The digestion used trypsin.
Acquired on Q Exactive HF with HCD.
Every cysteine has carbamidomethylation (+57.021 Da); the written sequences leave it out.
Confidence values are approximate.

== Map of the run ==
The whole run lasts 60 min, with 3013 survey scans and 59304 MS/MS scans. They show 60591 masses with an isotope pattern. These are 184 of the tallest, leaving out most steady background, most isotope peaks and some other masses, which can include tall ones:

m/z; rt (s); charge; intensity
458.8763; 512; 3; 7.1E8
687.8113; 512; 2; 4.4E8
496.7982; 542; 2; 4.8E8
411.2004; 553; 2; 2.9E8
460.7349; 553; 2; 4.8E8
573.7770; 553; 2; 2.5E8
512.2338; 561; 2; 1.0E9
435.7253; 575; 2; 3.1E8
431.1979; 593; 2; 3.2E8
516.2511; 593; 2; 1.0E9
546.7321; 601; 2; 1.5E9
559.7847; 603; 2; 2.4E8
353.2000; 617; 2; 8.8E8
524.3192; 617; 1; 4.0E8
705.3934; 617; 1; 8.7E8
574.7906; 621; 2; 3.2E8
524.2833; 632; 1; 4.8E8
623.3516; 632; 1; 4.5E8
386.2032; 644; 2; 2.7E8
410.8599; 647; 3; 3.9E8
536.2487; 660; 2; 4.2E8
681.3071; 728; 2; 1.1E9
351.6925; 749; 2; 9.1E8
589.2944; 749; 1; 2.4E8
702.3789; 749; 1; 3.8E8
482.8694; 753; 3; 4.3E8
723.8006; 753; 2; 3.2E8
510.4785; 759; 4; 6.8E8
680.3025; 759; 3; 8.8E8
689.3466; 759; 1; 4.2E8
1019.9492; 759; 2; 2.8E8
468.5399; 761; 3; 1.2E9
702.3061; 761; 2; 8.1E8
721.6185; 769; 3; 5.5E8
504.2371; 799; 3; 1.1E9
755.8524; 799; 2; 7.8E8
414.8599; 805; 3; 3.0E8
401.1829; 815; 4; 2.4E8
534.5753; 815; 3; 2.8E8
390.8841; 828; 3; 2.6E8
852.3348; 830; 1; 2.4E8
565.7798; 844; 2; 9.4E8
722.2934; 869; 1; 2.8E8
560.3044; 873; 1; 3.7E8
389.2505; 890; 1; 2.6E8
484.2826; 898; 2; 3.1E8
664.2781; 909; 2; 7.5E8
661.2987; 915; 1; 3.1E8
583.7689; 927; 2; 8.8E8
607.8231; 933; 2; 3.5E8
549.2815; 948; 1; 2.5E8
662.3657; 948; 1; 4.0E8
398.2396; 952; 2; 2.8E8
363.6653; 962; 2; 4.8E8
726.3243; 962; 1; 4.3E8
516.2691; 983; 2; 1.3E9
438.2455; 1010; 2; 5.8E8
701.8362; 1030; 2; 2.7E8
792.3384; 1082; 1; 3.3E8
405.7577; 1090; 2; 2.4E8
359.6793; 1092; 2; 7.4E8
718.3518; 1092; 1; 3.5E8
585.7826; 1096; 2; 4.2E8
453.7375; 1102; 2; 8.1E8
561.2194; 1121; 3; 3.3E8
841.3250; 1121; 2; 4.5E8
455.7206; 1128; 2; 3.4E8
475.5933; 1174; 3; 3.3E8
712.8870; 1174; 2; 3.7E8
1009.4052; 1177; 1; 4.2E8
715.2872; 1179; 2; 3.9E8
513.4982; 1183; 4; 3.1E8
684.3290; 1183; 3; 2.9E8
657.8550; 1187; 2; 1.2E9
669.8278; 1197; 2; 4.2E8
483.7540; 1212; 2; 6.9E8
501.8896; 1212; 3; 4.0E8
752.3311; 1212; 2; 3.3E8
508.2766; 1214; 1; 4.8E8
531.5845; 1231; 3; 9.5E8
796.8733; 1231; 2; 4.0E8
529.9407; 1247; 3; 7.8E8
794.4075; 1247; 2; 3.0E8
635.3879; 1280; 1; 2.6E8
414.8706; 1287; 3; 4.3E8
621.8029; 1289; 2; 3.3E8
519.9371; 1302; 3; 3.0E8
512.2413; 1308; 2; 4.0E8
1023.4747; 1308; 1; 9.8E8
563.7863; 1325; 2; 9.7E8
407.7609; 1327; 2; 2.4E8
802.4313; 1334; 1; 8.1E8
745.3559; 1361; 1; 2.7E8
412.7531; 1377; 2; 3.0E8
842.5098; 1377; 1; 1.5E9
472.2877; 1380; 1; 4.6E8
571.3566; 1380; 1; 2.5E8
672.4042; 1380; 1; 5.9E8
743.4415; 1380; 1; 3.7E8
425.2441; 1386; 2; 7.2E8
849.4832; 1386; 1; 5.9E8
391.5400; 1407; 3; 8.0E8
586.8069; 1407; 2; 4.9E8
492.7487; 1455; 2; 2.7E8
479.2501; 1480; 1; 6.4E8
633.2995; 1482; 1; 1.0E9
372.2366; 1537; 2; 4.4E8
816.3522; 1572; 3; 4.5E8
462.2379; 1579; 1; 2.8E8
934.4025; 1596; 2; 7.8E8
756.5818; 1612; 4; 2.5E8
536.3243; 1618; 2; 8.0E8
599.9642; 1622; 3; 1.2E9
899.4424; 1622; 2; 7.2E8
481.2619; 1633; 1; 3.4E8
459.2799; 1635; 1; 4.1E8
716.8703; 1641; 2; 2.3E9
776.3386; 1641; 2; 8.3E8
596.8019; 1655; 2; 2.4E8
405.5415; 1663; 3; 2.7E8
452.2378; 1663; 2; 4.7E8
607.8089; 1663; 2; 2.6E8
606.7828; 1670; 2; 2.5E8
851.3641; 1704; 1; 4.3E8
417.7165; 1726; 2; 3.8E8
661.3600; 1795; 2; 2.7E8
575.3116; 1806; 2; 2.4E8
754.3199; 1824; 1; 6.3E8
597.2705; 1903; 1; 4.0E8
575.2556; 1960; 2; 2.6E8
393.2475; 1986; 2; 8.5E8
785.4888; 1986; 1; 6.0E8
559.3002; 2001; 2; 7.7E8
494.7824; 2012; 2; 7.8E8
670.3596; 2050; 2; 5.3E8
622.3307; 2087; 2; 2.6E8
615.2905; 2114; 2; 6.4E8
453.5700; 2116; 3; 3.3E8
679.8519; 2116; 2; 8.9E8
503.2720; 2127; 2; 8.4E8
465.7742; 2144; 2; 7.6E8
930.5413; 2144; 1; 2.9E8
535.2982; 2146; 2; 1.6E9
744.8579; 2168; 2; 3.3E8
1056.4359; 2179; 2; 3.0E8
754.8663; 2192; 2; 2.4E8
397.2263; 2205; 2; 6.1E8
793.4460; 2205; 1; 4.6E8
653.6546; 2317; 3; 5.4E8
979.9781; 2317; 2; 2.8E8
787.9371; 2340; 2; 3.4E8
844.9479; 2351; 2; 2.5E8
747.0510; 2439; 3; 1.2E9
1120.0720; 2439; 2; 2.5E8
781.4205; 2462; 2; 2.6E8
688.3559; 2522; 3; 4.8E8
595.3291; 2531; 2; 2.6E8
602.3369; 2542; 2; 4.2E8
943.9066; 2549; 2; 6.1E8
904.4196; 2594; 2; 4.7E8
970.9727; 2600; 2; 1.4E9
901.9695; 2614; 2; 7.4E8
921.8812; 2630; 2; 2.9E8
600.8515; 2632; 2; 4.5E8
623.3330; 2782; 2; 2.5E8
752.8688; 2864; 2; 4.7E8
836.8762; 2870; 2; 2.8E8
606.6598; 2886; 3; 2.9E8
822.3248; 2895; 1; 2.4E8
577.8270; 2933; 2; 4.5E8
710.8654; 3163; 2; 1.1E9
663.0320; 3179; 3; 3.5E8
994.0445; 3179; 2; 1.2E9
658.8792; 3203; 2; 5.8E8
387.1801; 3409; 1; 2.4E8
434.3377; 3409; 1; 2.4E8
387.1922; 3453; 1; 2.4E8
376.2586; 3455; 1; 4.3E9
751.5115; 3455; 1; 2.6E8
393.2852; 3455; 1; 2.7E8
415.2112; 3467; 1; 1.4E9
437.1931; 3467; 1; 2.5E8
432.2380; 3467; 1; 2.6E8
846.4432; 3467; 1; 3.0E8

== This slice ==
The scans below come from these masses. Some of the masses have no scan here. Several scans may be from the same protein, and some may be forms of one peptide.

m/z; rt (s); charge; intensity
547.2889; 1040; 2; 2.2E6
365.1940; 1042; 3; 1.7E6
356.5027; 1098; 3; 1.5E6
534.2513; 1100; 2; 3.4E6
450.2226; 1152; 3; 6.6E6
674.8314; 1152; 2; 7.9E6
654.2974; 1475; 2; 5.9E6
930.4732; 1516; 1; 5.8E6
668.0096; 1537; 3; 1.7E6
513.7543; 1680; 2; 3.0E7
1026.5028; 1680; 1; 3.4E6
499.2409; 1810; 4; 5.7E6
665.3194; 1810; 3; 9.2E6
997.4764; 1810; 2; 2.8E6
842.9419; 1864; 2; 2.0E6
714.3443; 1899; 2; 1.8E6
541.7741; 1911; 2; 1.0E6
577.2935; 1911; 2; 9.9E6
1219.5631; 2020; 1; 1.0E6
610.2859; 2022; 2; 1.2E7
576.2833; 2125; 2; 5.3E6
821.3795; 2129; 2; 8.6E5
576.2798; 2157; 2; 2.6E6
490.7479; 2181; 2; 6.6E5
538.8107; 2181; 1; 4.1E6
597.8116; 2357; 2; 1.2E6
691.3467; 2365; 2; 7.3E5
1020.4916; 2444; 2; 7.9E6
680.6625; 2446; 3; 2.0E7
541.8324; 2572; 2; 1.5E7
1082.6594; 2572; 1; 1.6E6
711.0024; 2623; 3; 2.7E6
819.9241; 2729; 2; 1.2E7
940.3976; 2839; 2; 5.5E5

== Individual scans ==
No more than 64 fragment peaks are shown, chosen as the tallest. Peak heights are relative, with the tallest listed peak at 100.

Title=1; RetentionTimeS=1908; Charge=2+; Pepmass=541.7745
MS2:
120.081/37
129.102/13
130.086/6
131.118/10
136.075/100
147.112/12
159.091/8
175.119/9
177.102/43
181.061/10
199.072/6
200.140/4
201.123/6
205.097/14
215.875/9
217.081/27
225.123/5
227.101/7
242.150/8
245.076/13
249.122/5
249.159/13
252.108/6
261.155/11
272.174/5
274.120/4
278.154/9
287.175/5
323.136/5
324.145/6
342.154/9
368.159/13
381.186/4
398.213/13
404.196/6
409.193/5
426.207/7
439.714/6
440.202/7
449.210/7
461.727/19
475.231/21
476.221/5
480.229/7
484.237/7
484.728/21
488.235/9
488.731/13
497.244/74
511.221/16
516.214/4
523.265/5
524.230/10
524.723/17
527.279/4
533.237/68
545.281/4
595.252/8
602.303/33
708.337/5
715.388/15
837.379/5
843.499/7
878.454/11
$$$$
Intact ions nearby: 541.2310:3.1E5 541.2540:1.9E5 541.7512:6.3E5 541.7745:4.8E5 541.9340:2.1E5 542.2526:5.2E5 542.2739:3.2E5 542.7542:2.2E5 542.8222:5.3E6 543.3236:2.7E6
Fragment ions:
120.081  imm F
129.102  y(1)-H2O
130.086  y(1)-NH3
136.075  imm Y
147.112  y(1)
177.102  a(2)
205.097  b(2)
261.155  y(2)
342.154  internal-GFH
368.159  b(3)
381.186  y(3)-NH3
398.213  y(3)
545.281  y(4)
602.303  y(5)
715.388  y(6)
878.454  y(7)
Call: GFYLGFHNK
Match probability: 99%

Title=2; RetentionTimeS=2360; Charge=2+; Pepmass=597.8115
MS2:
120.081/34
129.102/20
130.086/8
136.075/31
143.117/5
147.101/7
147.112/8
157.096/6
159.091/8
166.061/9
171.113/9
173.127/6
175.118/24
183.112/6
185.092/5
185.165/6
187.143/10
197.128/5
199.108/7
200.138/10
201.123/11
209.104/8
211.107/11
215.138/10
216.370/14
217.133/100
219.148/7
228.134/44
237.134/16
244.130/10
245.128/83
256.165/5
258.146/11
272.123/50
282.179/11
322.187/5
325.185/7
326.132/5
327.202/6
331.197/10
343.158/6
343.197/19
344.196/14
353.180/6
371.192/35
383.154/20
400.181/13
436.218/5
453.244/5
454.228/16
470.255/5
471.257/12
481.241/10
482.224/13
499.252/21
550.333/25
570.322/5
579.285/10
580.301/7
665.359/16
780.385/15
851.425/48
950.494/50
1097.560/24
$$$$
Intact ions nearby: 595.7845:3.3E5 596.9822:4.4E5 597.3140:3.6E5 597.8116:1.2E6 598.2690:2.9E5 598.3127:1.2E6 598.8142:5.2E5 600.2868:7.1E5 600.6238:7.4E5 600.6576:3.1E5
Fragment ions:
120.081  imm F
136.075  imm Y
143.117  internal-VA-CO
171.113  internal-VA
175.118  y(1)
217.133  a(2)
245.128  b(2)
344.196  b(3)
550.333  y(4)
665.359  y(5)
780.385  y(6)
851.425  y(7)
950.494  y(8)
1097.560  y(9)
Call: PFVADDYLVR
Match probability: 99%

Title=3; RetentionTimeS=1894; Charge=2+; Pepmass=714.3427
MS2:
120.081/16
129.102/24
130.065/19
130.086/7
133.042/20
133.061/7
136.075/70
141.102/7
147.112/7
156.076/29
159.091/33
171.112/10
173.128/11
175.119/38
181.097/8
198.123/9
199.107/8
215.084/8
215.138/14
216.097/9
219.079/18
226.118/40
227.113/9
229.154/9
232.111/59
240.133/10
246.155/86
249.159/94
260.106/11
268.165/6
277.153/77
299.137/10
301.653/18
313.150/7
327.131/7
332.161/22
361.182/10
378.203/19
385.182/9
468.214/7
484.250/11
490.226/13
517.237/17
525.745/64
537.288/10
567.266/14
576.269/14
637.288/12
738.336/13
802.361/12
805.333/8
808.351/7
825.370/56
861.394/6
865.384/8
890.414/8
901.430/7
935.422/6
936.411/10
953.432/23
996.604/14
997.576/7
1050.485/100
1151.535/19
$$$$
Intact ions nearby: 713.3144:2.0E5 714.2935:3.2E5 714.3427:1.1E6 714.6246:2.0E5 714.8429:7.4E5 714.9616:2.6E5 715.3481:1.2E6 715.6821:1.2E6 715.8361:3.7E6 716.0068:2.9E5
Fragment ions:
120.081  imm F
136.075  imm Y
171.112  internal-TP-CO
175.119  y(1)
181.097  internal-TP-H2O
198.123  internal-PQ-CO
199.107  internal-TP
215.138  internal-LT
216.097  internal-QS
226.118  internal-PQ
246.155  y(2)
249.159  a(2)
277.153  b(2)
313.150  internal-PQS
361.182  y(3)
378.203  b(3)
468.214  y(8)-H2O++
490.226  y(4)
517.237  y(9)-NH3++
525.745  y(9)++
567.266  y(10)-H2O++
576.269  y(10)++
637.288  y(5)
738.336  y(6)
808.351  y(7)-NH3
825.370  y(7)
935.422  y(8)-H2O
936.411  y(8)-NH3
953.432  y(8)
1050.485  y(9)
1151.535  y(10)
Call: YLTPQSTFEDAR
Match probability: 99%

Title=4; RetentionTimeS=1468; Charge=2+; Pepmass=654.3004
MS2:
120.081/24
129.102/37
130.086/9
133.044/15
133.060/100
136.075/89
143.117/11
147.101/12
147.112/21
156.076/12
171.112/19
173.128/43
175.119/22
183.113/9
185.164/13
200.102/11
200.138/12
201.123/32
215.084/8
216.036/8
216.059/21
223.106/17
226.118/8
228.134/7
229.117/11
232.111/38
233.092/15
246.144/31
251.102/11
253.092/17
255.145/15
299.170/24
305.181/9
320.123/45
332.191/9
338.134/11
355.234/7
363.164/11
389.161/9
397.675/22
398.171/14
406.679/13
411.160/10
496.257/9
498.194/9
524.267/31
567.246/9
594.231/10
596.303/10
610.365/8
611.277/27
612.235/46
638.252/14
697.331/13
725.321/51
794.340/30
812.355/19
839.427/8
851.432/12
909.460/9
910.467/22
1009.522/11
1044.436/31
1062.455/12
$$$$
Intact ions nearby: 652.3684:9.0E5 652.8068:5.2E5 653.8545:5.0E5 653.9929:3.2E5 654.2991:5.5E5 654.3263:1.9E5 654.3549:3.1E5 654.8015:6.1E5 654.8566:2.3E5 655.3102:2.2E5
Fragment ions:
133.060  y(1)
136.075  imm Y
173.128  internal-IS-CO
183.113  internal-IS-H2O
201.123  internal-IS
223.106  internal-SY-CO
228.134  y(2)-H2O
229.117  y(2)-NH3
233.092  internal-SY-H2O
246.144  y(2)
251.102  internal-SY
253.092  b(2)
320.123  internal-SYS-H2O
338.134  internal-SYS
363.164  b(7)++
397.675  b(8)-H2O++
398.171  b(8)-NH3++
406.679  b(8)++
411.160  b(4)
498.194  b(5)
594.231  b(6)-H2O
612.235  b(6)
725.321  b(7)
794.340  b(8)-H2O
812.355  b(8)
1044.436  b(10)-H2O
1062.455  b(10)
Call: HDSASNISYSLN
Match probability: 99%

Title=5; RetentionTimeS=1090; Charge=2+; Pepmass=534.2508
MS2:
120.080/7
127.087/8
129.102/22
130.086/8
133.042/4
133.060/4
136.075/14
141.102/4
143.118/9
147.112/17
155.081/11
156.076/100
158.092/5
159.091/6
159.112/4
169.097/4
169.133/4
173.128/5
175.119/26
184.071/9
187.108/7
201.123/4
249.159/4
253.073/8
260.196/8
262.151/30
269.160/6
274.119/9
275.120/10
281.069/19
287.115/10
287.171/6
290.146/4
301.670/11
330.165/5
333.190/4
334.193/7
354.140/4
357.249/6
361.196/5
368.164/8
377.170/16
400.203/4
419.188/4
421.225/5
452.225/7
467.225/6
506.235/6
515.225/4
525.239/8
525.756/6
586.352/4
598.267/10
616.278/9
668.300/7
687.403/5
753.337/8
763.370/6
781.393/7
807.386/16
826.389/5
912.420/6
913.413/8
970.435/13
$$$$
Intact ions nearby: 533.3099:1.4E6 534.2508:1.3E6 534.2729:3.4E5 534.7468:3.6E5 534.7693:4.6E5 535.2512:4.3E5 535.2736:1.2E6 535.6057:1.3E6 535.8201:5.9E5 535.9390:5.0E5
Fragment ions:
156.076  y(1)
184.071  b(3)-H2O
287.115  y(2)
330.165  internal-TDL
354.140  internal-HTD
368.164  y(6)-H2O++
377.170  y(6)++
400.203  y(3)
452.225  b(5)
467.225  internal-IHTD
515.225  y(4)
525.239  precursor-H2O++
598.267  y(5)-H2O
616.278  y(5)
668.300  b(7)
753.337  y(6)
763.370  b(8)-H2O
781.393  b(8)
912.420  b(9)
Call: GSGIHTDLMH
Match probability: 99%

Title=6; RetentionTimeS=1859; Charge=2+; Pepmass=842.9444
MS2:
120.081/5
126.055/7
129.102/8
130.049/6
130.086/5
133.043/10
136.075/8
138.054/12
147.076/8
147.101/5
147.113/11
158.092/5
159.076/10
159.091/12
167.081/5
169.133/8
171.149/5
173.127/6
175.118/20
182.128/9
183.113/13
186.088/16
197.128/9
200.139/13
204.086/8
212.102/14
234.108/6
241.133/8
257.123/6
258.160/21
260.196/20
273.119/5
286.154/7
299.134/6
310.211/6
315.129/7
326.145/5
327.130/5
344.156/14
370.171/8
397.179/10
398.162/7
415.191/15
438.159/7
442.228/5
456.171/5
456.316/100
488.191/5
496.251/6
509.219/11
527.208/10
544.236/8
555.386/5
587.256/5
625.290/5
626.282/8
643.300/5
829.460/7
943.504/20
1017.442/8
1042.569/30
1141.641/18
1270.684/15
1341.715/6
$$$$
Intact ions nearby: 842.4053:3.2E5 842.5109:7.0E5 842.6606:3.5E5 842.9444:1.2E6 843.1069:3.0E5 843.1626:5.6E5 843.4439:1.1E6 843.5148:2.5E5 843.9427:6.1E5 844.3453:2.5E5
Fragment ions:
129.102  y(1)-H2O
130.086  y(1)-NH3
133.043  imm C(cam)
147.113  y(1)
158.092  internal-AN-CO
159.076  b(2)
169.133  internal-VP-CO
186.088  internal-AN
197.128  internal-VP
212.102  b(3)-H2O
257.123  internal-ANA
260.196  y(2)
273.119  internal-SAN
310.211  internal-PVL
315.129  internal-NAE
326.145  b(4)-H2O
327.130  b(4)-NH3
344.156  b(4)
397.179  b(5)-H2O
398.162  b(5)-NH3
415.191  b(5)
442.228  internal-EVVN
456.316  y(4)
488.191  internal-VNNC
527.208  b(6)-NH3
544.236  b(6)
555.386  y(5)
625.290  b(7)-H2O
626.282  b(7)-NH3
643.300  b(7)
829.460  y(7)
943.504  y(8)
1042.569  y(9)
1141.641  y(10)
1270.684  y(11)
1341.715  y(12)
Call: ASANAEVVNNCVPVLK
Match probability: 90%

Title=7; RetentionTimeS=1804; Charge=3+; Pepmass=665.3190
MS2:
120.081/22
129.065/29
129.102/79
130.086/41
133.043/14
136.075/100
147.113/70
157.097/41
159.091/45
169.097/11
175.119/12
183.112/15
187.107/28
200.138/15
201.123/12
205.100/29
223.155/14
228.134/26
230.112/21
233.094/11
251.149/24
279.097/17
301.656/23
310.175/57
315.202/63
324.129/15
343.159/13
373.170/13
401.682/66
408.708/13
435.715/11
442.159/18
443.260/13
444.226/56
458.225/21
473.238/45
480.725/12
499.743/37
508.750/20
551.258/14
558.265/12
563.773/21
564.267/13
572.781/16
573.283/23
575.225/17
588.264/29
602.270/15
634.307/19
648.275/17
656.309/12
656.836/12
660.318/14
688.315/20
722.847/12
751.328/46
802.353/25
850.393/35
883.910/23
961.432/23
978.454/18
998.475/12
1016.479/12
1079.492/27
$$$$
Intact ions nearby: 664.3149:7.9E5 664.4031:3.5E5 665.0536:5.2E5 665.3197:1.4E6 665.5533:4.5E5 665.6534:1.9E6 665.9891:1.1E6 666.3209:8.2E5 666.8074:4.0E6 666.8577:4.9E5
Fragment ions:
129.065  b(2)
129.102  y(1)-H2O
130.086  y(1)-NH3
136.075  imm Y
147.113  y(1)
157.097  internal-GV
200.138  a(3)
228.134  b(3)
230.112  internal-TQ
279.097  internal-YD
310.175  y(2)
324.129  internal-DAH
343.159  b(4)
401.682  b(8)++
442.159  internal-YDY
458.225  b(9)++
473.238  y(3)
480.725  y(7)-H2O++
499.743  b(10)-H2O++
508.750  b(10)++
551.258  b(6)
563.773  b(11)-H2O++
564.267  b(11)-NH3++
572.781  b(11)++
588.264  y(4)
660.318  a(7)
688.315  b(7)
751.328  y(5)
802.353  b(8)
850.393  y(6)
883.910  y(14)++
961.432  y(7)-NH3
978.454  y(7)
998.475  b(10)-H2O
1016.479  b(10)
1079.492  y(8)
Call: AGVDAHHNLTQVYDYYK
Match probability: 99%

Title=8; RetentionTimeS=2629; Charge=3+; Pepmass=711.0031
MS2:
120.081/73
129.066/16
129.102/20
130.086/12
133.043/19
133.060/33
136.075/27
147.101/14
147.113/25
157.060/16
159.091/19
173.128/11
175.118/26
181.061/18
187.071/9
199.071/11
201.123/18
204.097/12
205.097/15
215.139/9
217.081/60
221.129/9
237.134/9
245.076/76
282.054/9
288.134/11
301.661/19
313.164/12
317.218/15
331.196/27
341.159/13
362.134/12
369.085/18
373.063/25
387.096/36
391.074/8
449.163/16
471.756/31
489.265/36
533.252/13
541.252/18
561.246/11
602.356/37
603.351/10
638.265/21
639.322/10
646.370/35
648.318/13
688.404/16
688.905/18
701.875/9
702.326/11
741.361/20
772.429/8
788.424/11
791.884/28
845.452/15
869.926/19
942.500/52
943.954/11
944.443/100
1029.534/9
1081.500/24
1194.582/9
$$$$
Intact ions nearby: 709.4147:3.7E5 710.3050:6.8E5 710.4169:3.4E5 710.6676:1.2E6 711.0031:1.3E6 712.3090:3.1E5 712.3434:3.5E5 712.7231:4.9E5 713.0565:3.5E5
Fragment ions:
120.081  imm F
159.091  imm W
175.118  y(1)
217.081  a(2)
245.076  b(2)
449.163  b(4)
541.252  y(9)++
648.318  y(11)++
741.361  y(12)++
791.884  y(13)++
869.926  y(15)++
944.443  y(8)
1081.500  y(9)
1194.582  y(10)
Call: DEFGVTWTLHPESNINDR as its M+1 isotope
Match probability: 99%

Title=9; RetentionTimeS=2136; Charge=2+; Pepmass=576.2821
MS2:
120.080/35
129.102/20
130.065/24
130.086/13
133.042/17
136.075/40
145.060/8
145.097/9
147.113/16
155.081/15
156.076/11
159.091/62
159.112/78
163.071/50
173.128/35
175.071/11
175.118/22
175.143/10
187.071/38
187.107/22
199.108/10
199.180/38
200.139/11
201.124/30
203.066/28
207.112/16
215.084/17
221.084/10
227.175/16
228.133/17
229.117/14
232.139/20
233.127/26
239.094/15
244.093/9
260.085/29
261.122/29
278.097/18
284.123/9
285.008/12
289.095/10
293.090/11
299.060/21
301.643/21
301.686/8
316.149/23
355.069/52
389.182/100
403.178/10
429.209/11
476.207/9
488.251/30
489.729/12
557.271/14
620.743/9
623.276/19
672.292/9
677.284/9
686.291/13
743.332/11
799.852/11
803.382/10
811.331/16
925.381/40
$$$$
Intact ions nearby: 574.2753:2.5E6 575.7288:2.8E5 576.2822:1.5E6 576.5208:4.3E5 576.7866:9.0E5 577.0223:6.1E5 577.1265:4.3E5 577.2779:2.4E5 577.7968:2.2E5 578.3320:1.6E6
Fragment ions:
120.080  imm F
175.118  y(1)
199.180  a(2)
227.175  b(2)
232.139  y(2)
476.207  y(4)
623.276  y(5)
811.331  y(7)
925.381  y(8)
Call: ILNGMFEN[Deamidated]GR
Match probability: 75%

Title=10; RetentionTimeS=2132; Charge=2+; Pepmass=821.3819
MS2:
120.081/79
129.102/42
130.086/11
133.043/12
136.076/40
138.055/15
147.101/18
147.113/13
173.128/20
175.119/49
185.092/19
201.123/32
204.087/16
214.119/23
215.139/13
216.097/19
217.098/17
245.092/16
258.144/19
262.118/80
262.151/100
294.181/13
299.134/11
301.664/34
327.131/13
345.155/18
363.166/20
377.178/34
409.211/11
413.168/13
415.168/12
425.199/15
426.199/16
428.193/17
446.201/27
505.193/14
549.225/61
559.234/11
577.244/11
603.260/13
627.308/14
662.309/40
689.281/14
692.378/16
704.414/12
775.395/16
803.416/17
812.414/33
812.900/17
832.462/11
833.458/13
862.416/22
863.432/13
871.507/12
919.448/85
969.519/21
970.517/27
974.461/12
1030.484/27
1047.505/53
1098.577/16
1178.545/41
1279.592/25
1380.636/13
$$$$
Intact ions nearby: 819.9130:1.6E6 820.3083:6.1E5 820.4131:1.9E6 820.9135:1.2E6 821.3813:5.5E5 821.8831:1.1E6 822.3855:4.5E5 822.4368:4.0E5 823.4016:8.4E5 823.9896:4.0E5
Fragment ions:
120.081  imm F
173.128  internal-SL-CO
175.119  y(1)
201.123  internal-SL
216.097  internal-NT
245.092  b(2)-NH3
258.144  internal-GSL
262.118  b(2)
262.151  y(2)
345.155  b(3)-H2O
363.166  b(3)
377.178  y(3)
446.201  b(4)-H2O
549.225  y(5)
577.244  b(5)-H2O
662.309  y(6)
775.395  y(7)
919.448  y(9)
1030.484  y(10)-NH3
1047.505  y(10)
1178.545  y(11)
1279.592  y(12)
Call: FNTTMQGSLLGDDSR
Match probability: 99%

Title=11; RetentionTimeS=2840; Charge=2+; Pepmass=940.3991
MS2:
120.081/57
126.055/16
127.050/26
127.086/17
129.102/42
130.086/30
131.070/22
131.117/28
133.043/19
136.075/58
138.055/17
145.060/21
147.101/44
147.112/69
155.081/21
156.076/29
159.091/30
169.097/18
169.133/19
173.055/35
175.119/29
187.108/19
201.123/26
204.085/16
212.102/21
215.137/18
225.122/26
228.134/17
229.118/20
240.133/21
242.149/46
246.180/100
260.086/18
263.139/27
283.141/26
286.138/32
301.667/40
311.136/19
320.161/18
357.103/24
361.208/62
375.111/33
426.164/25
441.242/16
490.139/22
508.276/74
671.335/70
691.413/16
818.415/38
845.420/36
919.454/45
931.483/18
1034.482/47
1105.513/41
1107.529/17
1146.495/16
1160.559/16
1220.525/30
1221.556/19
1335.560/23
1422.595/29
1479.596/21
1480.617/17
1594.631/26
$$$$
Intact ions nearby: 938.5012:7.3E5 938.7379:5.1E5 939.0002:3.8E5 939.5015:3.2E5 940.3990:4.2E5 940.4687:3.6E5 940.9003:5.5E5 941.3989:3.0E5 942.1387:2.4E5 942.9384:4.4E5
Fragment ions:
120.081  imm F
129.102  y(1)-H2O
130.086  y(1)-NH3
136.075  imm Y
145.060  a(2)
147.112  y(1)
173.055  b(2)
201.123  internal-DL-CO
229.118  internal-DL
246.180  y(2)
260.086  internal-N[Deamidated]GS
283.141  internal-FY-CO
286.138  b(3)
311.136  internal-FY
361.208  y(3)
375.111  internal-N[Deamidated]GSD
426.164  internal-YFD
508.276  y(4)
671.335  y(5)
818.415  y(6)
919.454  y(7)
1034.482  y(8)
1105.513  y(9)
1220.525  y(10)
1335.560  y(11)
1422.595  y(12)
1594.631  y(14)
Call: GDLN[Deamidated]GSDDADTFYFDVK
Match probability: 90%

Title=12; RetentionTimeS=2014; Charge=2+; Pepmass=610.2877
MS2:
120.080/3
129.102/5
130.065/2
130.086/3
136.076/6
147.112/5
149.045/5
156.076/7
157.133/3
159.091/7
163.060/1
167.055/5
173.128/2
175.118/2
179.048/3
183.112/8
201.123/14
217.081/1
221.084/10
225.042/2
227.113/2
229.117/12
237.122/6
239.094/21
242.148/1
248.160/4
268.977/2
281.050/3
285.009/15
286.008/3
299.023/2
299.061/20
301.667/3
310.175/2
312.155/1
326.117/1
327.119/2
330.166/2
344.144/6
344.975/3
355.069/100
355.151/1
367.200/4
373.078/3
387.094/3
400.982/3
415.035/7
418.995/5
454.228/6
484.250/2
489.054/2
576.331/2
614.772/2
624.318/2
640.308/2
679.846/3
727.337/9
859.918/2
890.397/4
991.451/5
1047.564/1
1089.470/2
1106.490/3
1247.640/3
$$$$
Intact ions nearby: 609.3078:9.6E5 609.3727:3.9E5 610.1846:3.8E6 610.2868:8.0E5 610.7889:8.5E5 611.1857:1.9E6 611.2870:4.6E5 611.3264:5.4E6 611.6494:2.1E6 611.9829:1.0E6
Fragment ions:
129.102  y(1)-H2O
130.086  y(1)-NH3
136.076  imm Y
147.112  y(1)
159.091  imm W
201.123  a(2)
229.117  b(2)
310.175  y(2)
312.155  b(3)-H2O
330.166  b(3)
367.200  y(3)
454.228  y(4)
640.308  y(5)
727.337  y(6)
890.397  y(7)
991.451  y(8)
1106.490  y(9)
Call: LDTYSWSGYK
Match probability: 99%

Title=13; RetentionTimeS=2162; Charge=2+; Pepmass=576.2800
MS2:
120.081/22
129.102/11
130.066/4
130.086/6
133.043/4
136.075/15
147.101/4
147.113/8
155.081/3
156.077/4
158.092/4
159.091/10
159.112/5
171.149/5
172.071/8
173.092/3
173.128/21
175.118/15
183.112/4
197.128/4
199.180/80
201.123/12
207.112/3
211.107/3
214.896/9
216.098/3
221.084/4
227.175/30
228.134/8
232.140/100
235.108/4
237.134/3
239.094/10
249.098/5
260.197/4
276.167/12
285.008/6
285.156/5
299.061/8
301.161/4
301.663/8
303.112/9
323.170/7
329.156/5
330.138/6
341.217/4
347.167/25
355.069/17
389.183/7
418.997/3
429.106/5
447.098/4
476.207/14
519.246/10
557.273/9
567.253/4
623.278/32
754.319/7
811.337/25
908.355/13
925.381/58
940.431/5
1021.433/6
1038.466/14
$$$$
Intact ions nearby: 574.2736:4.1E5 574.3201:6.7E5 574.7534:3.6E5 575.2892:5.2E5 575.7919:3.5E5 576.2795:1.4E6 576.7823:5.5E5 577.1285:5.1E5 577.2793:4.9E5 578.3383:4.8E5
Fragment ions:
120.081  imm F
158.092  y(1)-NH3
172.071  internal-NG
175.118  y(1)
199.180  a(2)
227.175  b(2)
228.134  internal-LN
232.140  y(2)
285.156  internal-LNG
303.112  internal-NGM
329.156  y(3)-H2O
330.138  y(3)-NH3
341.217  b(3)
347.167  y(3)
476.207  y(4)
623.278  y(5)
754.319  y(6)
811.337  y(7)
908.355  y(8)-NH3
925.381  y(8)
1021.433  y(9)-NH3
1038.466  y(9)
Call: ILNGMFEN[Deamidated]GR
Match probability: 99%

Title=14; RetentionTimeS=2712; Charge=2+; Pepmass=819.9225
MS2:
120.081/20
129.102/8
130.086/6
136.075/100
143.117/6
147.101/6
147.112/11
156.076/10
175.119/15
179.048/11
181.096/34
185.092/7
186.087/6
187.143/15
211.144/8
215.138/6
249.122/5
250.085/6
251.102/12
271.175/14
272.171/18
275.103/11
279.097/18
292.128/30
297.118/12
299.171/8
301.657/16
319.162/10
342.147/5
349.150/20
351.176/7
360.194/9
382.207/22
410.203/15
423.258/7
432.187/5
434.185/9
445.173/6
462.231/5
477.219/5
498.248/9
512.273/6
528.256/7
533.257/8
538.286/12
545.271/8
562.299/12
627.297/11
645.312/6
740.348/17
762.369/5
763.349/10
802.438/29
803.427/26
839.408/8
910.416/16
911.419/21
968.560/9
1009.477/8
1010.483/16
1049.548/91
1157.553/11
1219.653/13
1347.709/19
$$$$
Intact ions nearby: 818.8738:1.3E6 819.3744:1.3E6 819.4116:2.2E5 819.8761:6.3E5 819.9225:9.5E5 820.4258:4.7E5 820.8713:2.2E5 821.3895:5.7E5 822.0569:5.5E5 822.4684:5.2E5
Fragment ions:
129.102  y(1)-H2O
130.086  y(1)-NH3
136.075  imm Y
147.112  y(1)
186.087  internal-GAG
275.103  b(2)-NH3
292.128  b(2)
299.171  internal-GAGI
349.150  b(3)
423.258  y(3)
512.273  internal-PLVSD
538.286  y(4)
627.297  internal-PLVSDD
740.348  y(6)
839.408  y(7)
1049.548  y(9)
1219.653  y(11)
1347.709  y(13)
Call: YQGAGIPLVSDDYLK
Match probability: 99%

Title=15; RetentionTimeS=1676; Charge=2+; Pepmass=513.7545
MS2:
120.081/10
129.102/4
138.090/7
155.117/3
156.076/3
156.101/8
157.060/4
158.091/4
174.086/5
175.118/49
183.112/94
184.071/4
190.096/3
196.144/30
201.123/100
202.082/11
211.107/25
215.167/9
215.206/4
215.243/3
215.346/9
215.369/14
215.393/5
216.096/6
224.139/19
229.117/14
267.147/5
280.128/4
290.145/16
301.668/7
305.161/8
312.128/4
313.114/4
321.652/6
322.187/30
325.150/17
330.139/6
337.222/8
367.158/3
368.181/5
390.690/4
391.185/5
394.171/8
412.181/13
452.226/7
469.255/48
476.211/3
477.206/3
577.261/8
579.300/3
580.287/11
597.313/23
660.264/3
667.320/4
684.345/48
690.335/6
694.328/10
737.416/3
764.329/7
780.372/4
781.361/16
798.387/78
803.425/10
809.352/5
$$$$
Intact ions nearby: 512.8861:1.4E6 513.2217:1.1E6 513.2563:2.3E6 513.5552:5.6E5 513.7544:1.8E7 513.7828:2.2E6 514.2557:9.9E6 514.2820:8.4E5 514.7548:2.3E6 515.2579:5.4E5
Fragment ions:
120.081  imm F
158.091  y(1)-NH3
174.086  internal-NS-CO
175.118  y(1)
184.071  internal-NS-H2O
201.123  a(2)
202.082  internal-NS
211.107  b(2)-H2O
216.096  internal-SQ
229.117  b(2)
305.161  y(2)-NH3
312.128  internal-NSQ-H2O
322.187  y(2)
325.150  b(3)-H2O
330.139  internal-NSQ
390.690  y(6)-H2O++
391.185  y(6)-NH3++
412.181  b(4)-H2O
452.226  y(3)-NH3
469.255  y(3)
477.206  internal-NSQF
579.300  y(4)-H2O
580.287  y(4)-NH3
597.313  y(4)
667.320  y(5)-NH3
684.345  y(5)
780.372  y(6)-H2O
781.361  y(6)-NH3
798.387  y(6)
Call: EVNSQFFR
Match probability: 99%

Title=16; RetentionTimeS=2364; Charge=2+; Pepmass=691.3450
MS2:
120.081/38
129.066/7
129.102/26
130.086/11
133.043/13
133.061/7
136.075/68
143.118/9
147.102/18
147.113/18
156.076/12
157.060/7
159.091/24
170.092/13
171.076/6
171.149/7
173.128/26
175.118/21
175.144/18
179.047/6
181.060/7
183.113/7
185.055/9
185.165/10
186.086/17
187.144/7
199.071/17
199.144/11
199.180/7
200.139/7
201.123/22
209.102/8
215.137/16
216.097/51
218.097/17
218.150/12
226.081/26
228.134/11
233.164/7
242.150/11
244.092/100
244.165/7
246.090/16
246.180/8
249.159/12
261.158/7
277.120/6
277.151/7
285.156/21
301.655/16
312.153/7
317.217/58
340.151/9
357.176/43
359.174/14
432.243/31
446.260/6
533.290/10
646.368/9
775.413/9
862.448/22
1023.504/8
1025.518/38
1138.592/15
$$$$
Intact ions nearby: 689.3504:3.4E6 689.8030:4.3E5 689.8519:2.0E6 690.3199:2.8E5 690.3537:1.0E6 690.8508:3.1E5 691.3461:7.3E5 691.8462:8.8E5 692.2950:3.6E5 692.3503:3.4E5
Fragment ions:
129.102  y(1)-H2O
130.086  y(1)-NH3
136.075  imm Y
147.113  y(1)
200.139  y(2)-H2O
201.123  y(2)-NH3
216.097  a(2)
218.150  y(2)
226.081  b(2)-H2O
244.092  b(2)
317.217  y(3)
340.151  b(3)-NH3
357.176  b(3)
446.260  y(4)
533.290  y(5)
646.368  y(6)
775.413  y(7)
862.448  y(8)
1025.518  y(9)
1138.592  y(10)
Call: NEIYSEISEVAK
Match probability: 99%

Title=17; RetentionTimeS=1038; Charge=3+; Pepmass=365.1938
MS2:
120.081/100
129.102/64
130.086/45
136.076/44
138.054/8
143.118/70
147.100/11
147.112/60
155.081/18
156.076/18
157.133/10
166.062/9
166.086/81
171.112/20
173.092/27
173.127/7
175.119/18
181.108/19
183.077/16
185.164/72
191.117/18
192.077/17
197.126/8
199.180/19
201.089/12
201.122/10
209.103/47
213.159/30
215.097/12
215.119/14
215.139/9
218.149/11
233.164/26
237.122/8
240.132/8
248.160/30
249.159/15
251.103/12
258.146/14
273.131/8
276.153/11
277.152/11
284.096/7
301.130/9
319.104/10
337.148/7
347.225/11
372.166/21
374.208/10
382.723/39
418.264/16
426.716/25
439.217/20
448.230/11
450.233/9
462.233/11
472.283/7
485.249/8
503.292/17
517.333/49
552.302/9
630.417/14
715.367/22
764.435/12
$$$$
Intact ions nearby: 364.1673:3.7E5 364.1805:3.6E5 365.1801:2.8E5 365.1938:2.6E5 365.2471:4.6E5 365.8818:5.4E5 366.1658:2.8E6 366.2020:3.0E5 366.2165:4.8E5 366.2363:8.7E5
Fragment ions:
129.102  y(1)-H2O
130.086  y(1)-NH3
136.076  imm Y
143.118  a(2)
147.112  y(1)
171.112  b(2)
258.146  y(2)-H2O
276.153  y(2)
372.166  internal-AHY
426.716  y(6)++
439.217  y(3)
462.233  y(7)++
485.249  internal-AHYL
552.302  y(4)
715.367  y(5)
Call: AVAHYLYEK
Match probability: 99%

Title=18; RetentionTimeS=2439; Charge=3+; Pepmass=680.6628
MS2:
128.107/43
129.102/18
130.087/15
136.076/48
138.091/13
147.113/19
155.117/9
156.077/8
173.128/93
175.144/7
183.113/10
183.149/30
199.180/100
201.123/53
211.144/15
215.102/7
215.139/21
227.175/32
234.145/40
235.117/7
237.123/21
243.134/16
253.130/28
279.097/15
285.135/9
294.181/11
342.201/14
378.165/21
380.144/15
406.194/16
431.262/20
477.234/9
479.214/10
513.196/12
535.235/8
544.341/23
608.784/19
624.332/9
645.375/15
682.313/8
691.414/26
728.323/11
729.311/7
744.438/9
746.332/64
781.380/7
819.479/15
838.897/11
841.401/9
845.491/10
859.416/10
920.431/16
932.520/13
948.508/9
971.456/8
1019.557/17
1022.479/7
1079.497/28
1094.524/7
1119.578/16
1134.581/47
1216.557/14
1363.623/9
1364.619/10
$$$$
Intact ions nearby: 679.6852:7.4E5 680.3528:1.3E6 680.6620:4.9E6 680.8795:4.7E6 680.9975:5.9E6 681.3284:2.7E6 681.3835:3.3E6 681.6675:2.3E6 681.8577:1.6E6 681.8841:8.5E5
Fragment ions:
129.102  y(1)-H2O
130.087  y(1)-NH3
136.076  imm Y
147.113  y(1)
173.128  a(2)
183.113  b(2)-H2O
183.149  internal-LP-CO
201.123  b(2)
211.144  internal-LP
215.102  internal-DV
234.145  y(2)
279.097  internal-YD
285.135  internal-FH
378.165  internal-YDV
380.144  internal-TYD
406.194  y(4)
477.234  internal-YDVV
479.214  b(4)
513.196  internal-PNEGD
535.235  y(5)
608.784  y(11)++
682.313  y(12)++
728.323  y(7)-H2O
729.311  y(7)-NH3
746.332  y(7)
781.380  y(14)++
838.897  y(15)++
841.401  y(8)-H2O
859.416  y(8)
920.431  y(16)++
1022.479  y(9)
1079.497  y(10)
1216.557  y(11)
1363.623  y(12)
1364.619  y(12) iso1
Call: VTYDVVFHGYLPNEGDSK
Match probability: 99%
Another precursor seems to contribute: LLDSSTVTHLFK [z=2] - b(2) 227.175, y(2) 294.181, b(3) 342.201, y(5) 645.375, y(6) 744.438, y(7) 845.491, y(8) 932.520, y(9) 1019.557, y(10) 1134.581

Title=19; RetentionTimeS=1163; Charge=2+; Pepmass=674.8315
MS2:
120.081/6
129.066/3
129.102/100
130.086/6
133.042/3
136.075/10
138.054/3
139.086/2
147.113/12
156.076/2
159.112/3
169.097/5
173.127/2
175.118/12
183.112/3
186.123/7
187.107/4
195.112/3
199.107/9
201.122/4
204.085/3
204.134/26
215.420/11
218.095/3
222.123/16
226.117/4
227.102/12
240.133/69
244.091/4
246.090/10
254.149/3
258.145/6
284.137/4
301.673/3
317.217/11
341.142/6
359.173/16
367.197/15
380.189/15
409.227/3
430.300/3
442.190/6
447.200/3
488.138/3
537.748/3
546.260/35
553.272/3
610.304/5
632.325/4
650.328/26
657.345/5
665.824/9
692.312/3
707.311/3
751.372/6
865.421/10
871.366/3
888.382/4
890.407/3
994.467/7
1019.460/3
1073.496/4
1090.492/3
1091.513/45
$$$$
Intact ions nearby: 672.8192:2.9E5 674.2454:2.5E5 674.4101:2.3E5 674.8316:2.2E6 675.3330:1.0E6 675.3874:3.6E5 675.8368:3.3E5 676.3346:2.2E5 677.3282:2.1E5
Fragment ions:
129.102  y(1)-H2O
130.086  y(1)-NH3
136.075  imm Y
147.113  y(1)
186.123  y(2)-H2O
187.107  y(2)-NH3
199.107  internal-TP
204.134  y(2)
227.102  internal-PE
240.133  b(2)-H2O
244.091  internal-EN
258.145  b(2)
284.137  internal-PW
341.142  internal-PEN
367.197  y(3)
442.190  internal-PENT
447.200  internal-PWY
537.748  y(9)-NH3++
546.260  y(9)++
553.272  y(4)
610.304  y(10)++
650.328  y(5)
665.824  precursor-H2O++
751.372  y(6)
865.421  y(7)
994.467  y(8)
1073.496  y(9)-H2O
1091.513  y(9)
Call: EKPENTPWYGK
Match probability: 99%

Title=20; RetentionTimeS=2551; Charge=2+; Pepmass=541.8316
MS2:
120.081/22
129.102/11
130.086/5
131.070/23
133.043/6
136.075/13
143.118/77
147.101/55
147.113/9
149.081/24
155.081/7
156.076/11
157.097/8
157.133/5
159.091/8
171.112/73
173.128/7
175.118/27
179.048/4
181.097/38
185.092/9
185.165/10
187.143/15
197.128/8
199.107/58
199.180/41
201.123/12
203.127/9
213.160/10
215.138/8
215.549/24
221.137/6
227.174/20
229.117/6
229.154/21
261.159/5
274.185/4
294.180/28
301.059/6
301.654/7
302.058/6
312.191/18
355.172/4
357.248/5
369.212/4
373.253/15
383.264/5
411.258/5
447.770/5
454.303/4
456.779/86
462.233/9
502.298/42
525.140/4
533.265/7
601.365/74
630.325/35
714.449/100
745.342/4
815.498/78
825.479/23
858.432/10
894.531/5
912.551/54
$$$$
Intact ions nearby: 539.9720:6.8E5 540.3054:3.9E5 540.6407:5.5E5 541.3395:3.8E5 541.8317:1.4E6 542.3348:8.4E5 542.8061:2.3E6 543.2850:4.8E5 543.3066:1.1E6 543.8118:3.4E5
Fragment ions:
143.118  a(2)
171.112  b(2)
175.118  y(1)
181.097  internal-PT-H2O
185.165  internal-LV-CO
187.143  internal-TL-CO
197.128  internal-TL-H2O
199.107  internal-PT
201.123  internal-VE-CO
213.160  internal-LV
215.138  internal-TL
229.117  internal-VE
274.185  y(2)
294.180  internal-IPT-H2O
312.191  internal-IPT
369.212  b(4)
373.253  y(3)
411.258  internal-PTLV
447.770  y(8)-H2O++
456.779  y(8)++
502.298  y(4)
601.365  y(5)
714.449  y(6)
815.498  y(7)
894.531  y(8)-H2O
912.551  y(8)
Call: GIPTLVEVVR
Match probability: 99%

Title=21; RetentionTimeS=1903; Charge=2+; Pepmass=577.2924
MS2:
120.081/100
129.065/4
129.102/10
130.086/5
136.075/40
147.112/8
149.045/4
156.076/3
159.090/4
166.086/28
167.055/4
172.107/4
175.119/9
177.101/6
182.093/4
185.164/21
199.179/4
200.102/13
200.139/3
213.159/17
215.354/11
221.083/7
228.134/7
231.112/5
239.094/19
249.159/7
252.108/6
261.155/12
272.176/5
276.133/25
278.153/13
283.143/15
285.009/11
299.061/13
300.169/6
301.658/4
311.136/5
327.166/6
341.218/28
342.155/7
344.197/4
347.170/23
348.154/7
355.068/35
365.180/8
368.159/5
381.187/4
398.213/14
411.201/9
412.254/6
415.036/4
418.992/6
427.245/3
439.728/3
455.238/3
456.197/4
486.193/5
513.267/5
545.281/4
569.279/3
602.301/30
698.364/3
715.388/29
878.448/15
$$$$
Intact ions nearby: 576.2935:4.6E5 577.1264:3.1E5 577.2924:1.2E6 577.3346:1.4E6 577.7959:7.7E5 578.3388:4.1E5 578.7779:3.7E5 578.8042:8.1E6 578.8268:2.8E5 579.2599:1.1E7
Relative to scan 1, this peptide measures about 71.04 Da heavier. The two peak together, so the shorter may have broken off the longer in the ion source. The peaks in common include scan 1's y(1), y(2), y(3), y(4), y(5), y(6) and y(7). Moved by the same mass: scan 1's b(2) to 276.133 (b(3) here).
Fragment ions:
120.081  imm F
129.065  b(2)
129.102  y(1)-H2O
130.086  y(1)-NH3
136.075  imm Y
147.112  y(1)
252.108  internal-HN
261.155  y(2)
276.133  b(3)
283.143  internal-FY-CO
301.658  y(5)++
311.136  internal-FY
342.155  internal-GFH
368.159  internal-GFY
381.187  y(3)-NH3
398.213  y(3)
439.728  y(7)++
455.238  internal-LGFH
456.197  internal-GFHN
513.267  y(8)++
545.281  y(4)
602.301  y(5)
698.364  y(6)-NH3
715.388  y(6)
878.448  y(7)
Call: AGFYLGFHNK
Match probability: 99%

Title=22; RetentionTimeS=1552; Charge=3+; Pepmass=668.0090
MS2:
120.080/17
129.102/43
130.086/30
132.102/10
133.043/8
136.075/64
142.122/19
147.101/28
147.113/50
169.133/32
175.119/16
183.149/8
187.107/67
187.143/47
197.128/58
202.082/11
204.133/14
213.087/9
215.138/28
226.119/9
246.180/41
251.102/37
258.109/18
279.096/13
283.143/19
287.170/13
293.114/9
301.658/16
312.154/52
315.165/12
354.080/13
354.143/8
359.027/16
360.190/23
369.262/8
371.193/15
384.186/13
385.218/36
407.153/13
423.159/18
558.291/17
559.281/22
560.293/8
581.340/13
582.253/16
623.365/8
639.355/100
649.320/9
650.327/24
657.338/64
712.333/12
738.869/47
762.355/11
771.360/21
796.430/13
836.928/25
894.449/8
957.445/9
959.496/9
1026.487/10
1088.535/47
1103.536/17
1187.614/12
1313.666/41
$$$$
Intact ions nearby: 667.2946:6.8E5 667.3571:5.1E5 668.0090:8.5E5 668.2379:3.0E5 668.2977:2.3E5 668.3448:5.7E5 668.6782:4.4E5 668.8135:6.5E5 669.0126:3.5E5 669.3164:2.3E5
Fragment ions:
129.102  y(1)-H2O
130.086  y(1)-NH3
136.075  imm Y
147.113  y(1)
187.143  a(2)
197.128  b(2)-H2O
215.138  b(2)
312.154  b(3)-H2O
360.190  internal-PVY
558.291  y(15)+++
559.281  y(5)
657.338  y(12)++
738.869  y(13)++
836.928  y(15)++
894.449  y(16)++
1103.536  y(10)
1313.666  y(12)
Call: ITDPVYPIGTEKEPNNSK
Match probability: 90%

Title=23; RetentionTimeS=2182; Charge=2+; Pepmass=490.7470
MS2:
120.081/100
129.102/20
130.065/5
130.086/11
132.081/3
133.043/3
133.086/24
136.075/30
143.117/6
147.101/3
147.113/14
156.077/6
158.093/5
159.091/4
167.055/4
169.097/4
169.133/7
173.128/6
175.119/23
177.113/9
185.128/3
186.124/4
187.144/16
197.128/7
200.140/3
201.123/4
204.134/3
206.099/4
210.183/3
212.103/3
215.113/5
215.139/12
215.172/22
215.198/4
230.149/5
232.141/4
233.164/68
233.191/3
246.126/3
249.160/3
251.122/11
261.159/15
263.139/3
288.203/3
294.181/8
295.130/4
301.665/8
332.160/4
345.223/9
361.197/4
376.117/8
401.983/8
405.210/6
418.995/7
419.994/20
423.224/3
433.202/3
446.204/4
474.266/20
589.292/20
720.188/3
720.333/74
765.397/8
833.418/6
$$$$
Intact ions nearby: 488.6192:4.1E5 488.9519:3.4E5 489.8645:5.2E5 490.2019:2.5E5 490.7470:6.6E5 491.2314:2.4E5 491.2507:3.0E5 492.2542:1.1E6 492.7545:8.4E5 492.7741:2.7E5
Fragment ions:
120.081  imm F
158.093  y(1)-NH3
175.119  y(1)
215.113  y(2)-NH3
232.141  y(2)
233.164  a(2)
261.159  b(2)
345.223  y(3)
376.117  internal-MDE
474.266  y(4)
589.292  y(5)
720.333  y(6)
833.418  y(7)
Call: FIMDEIGR
Match probability: 99%

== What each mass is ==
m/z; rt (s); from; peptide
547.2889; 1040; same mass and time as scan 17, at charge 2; AVAHYLYEK
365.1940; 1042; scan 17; AVAHYLYEK
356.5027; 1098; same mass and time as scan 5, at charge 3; GSGIHTDLMH
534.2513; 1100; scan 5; GSGIHTDLMH
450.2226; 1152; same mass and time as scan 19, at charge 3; EKPENTPWYGK
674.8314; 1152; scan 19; EKPENTPWYGK
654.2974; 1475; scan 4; HDSASNISYSLN
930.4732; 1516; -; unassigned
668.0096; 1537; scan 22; ITDPVYPIGTEKEPNNSK
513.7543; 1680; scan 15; EVNSQFFR
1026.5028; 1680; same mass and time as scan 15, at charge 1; EVNSQFFR
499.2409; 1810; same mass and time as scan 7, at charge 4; AGVDAHHNLTQVYDYYK
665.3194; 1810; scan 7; AGVDAHHNLTQVYDYYK
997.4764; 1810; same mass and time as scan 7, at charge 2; AGVDAHHNLTQVYDYYK
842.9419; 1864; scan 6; ASANAEVVNNCVPVLK
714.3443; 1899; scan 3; YLTPQSTFEDAR
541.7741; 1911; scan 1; GFYLGFHNK
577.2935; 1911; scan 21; AGFYLGFHNK
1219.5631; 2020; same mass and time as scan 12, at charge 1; LDTYSWSGYK
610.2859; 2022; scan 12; LDTYSWSGYK
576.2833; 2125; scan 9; ILNGMFEN[Deamidated]GR (uncertain)
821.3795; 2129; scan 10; FNTTMQGSLLGDDSR
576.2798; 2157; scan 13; ILNGMFEN[Deamidated]GR
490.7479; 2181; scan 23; FIMDEIGR
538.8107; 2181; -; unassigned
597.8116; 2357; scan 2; PFVADDYLVR
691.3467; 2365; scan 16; NEIYSEISEVAK
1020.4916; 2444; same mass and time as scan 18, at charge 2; VTYDVVFHGYLPNEGDSK
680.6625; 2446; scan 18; VTYDVVFHGYLPNEGDSK
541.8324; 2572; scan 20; GIPTLVEVVR
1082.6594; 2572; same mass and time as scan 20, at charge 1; GIPTLVEVVR
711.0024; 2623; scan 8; DEFGVTWTLHPESNINDR as its M+1 isotope
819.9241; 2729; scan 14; YQGAGIPLVSDDYLK
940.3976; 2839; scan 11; GDLN[Deamidated]GSDDADTFYFDVK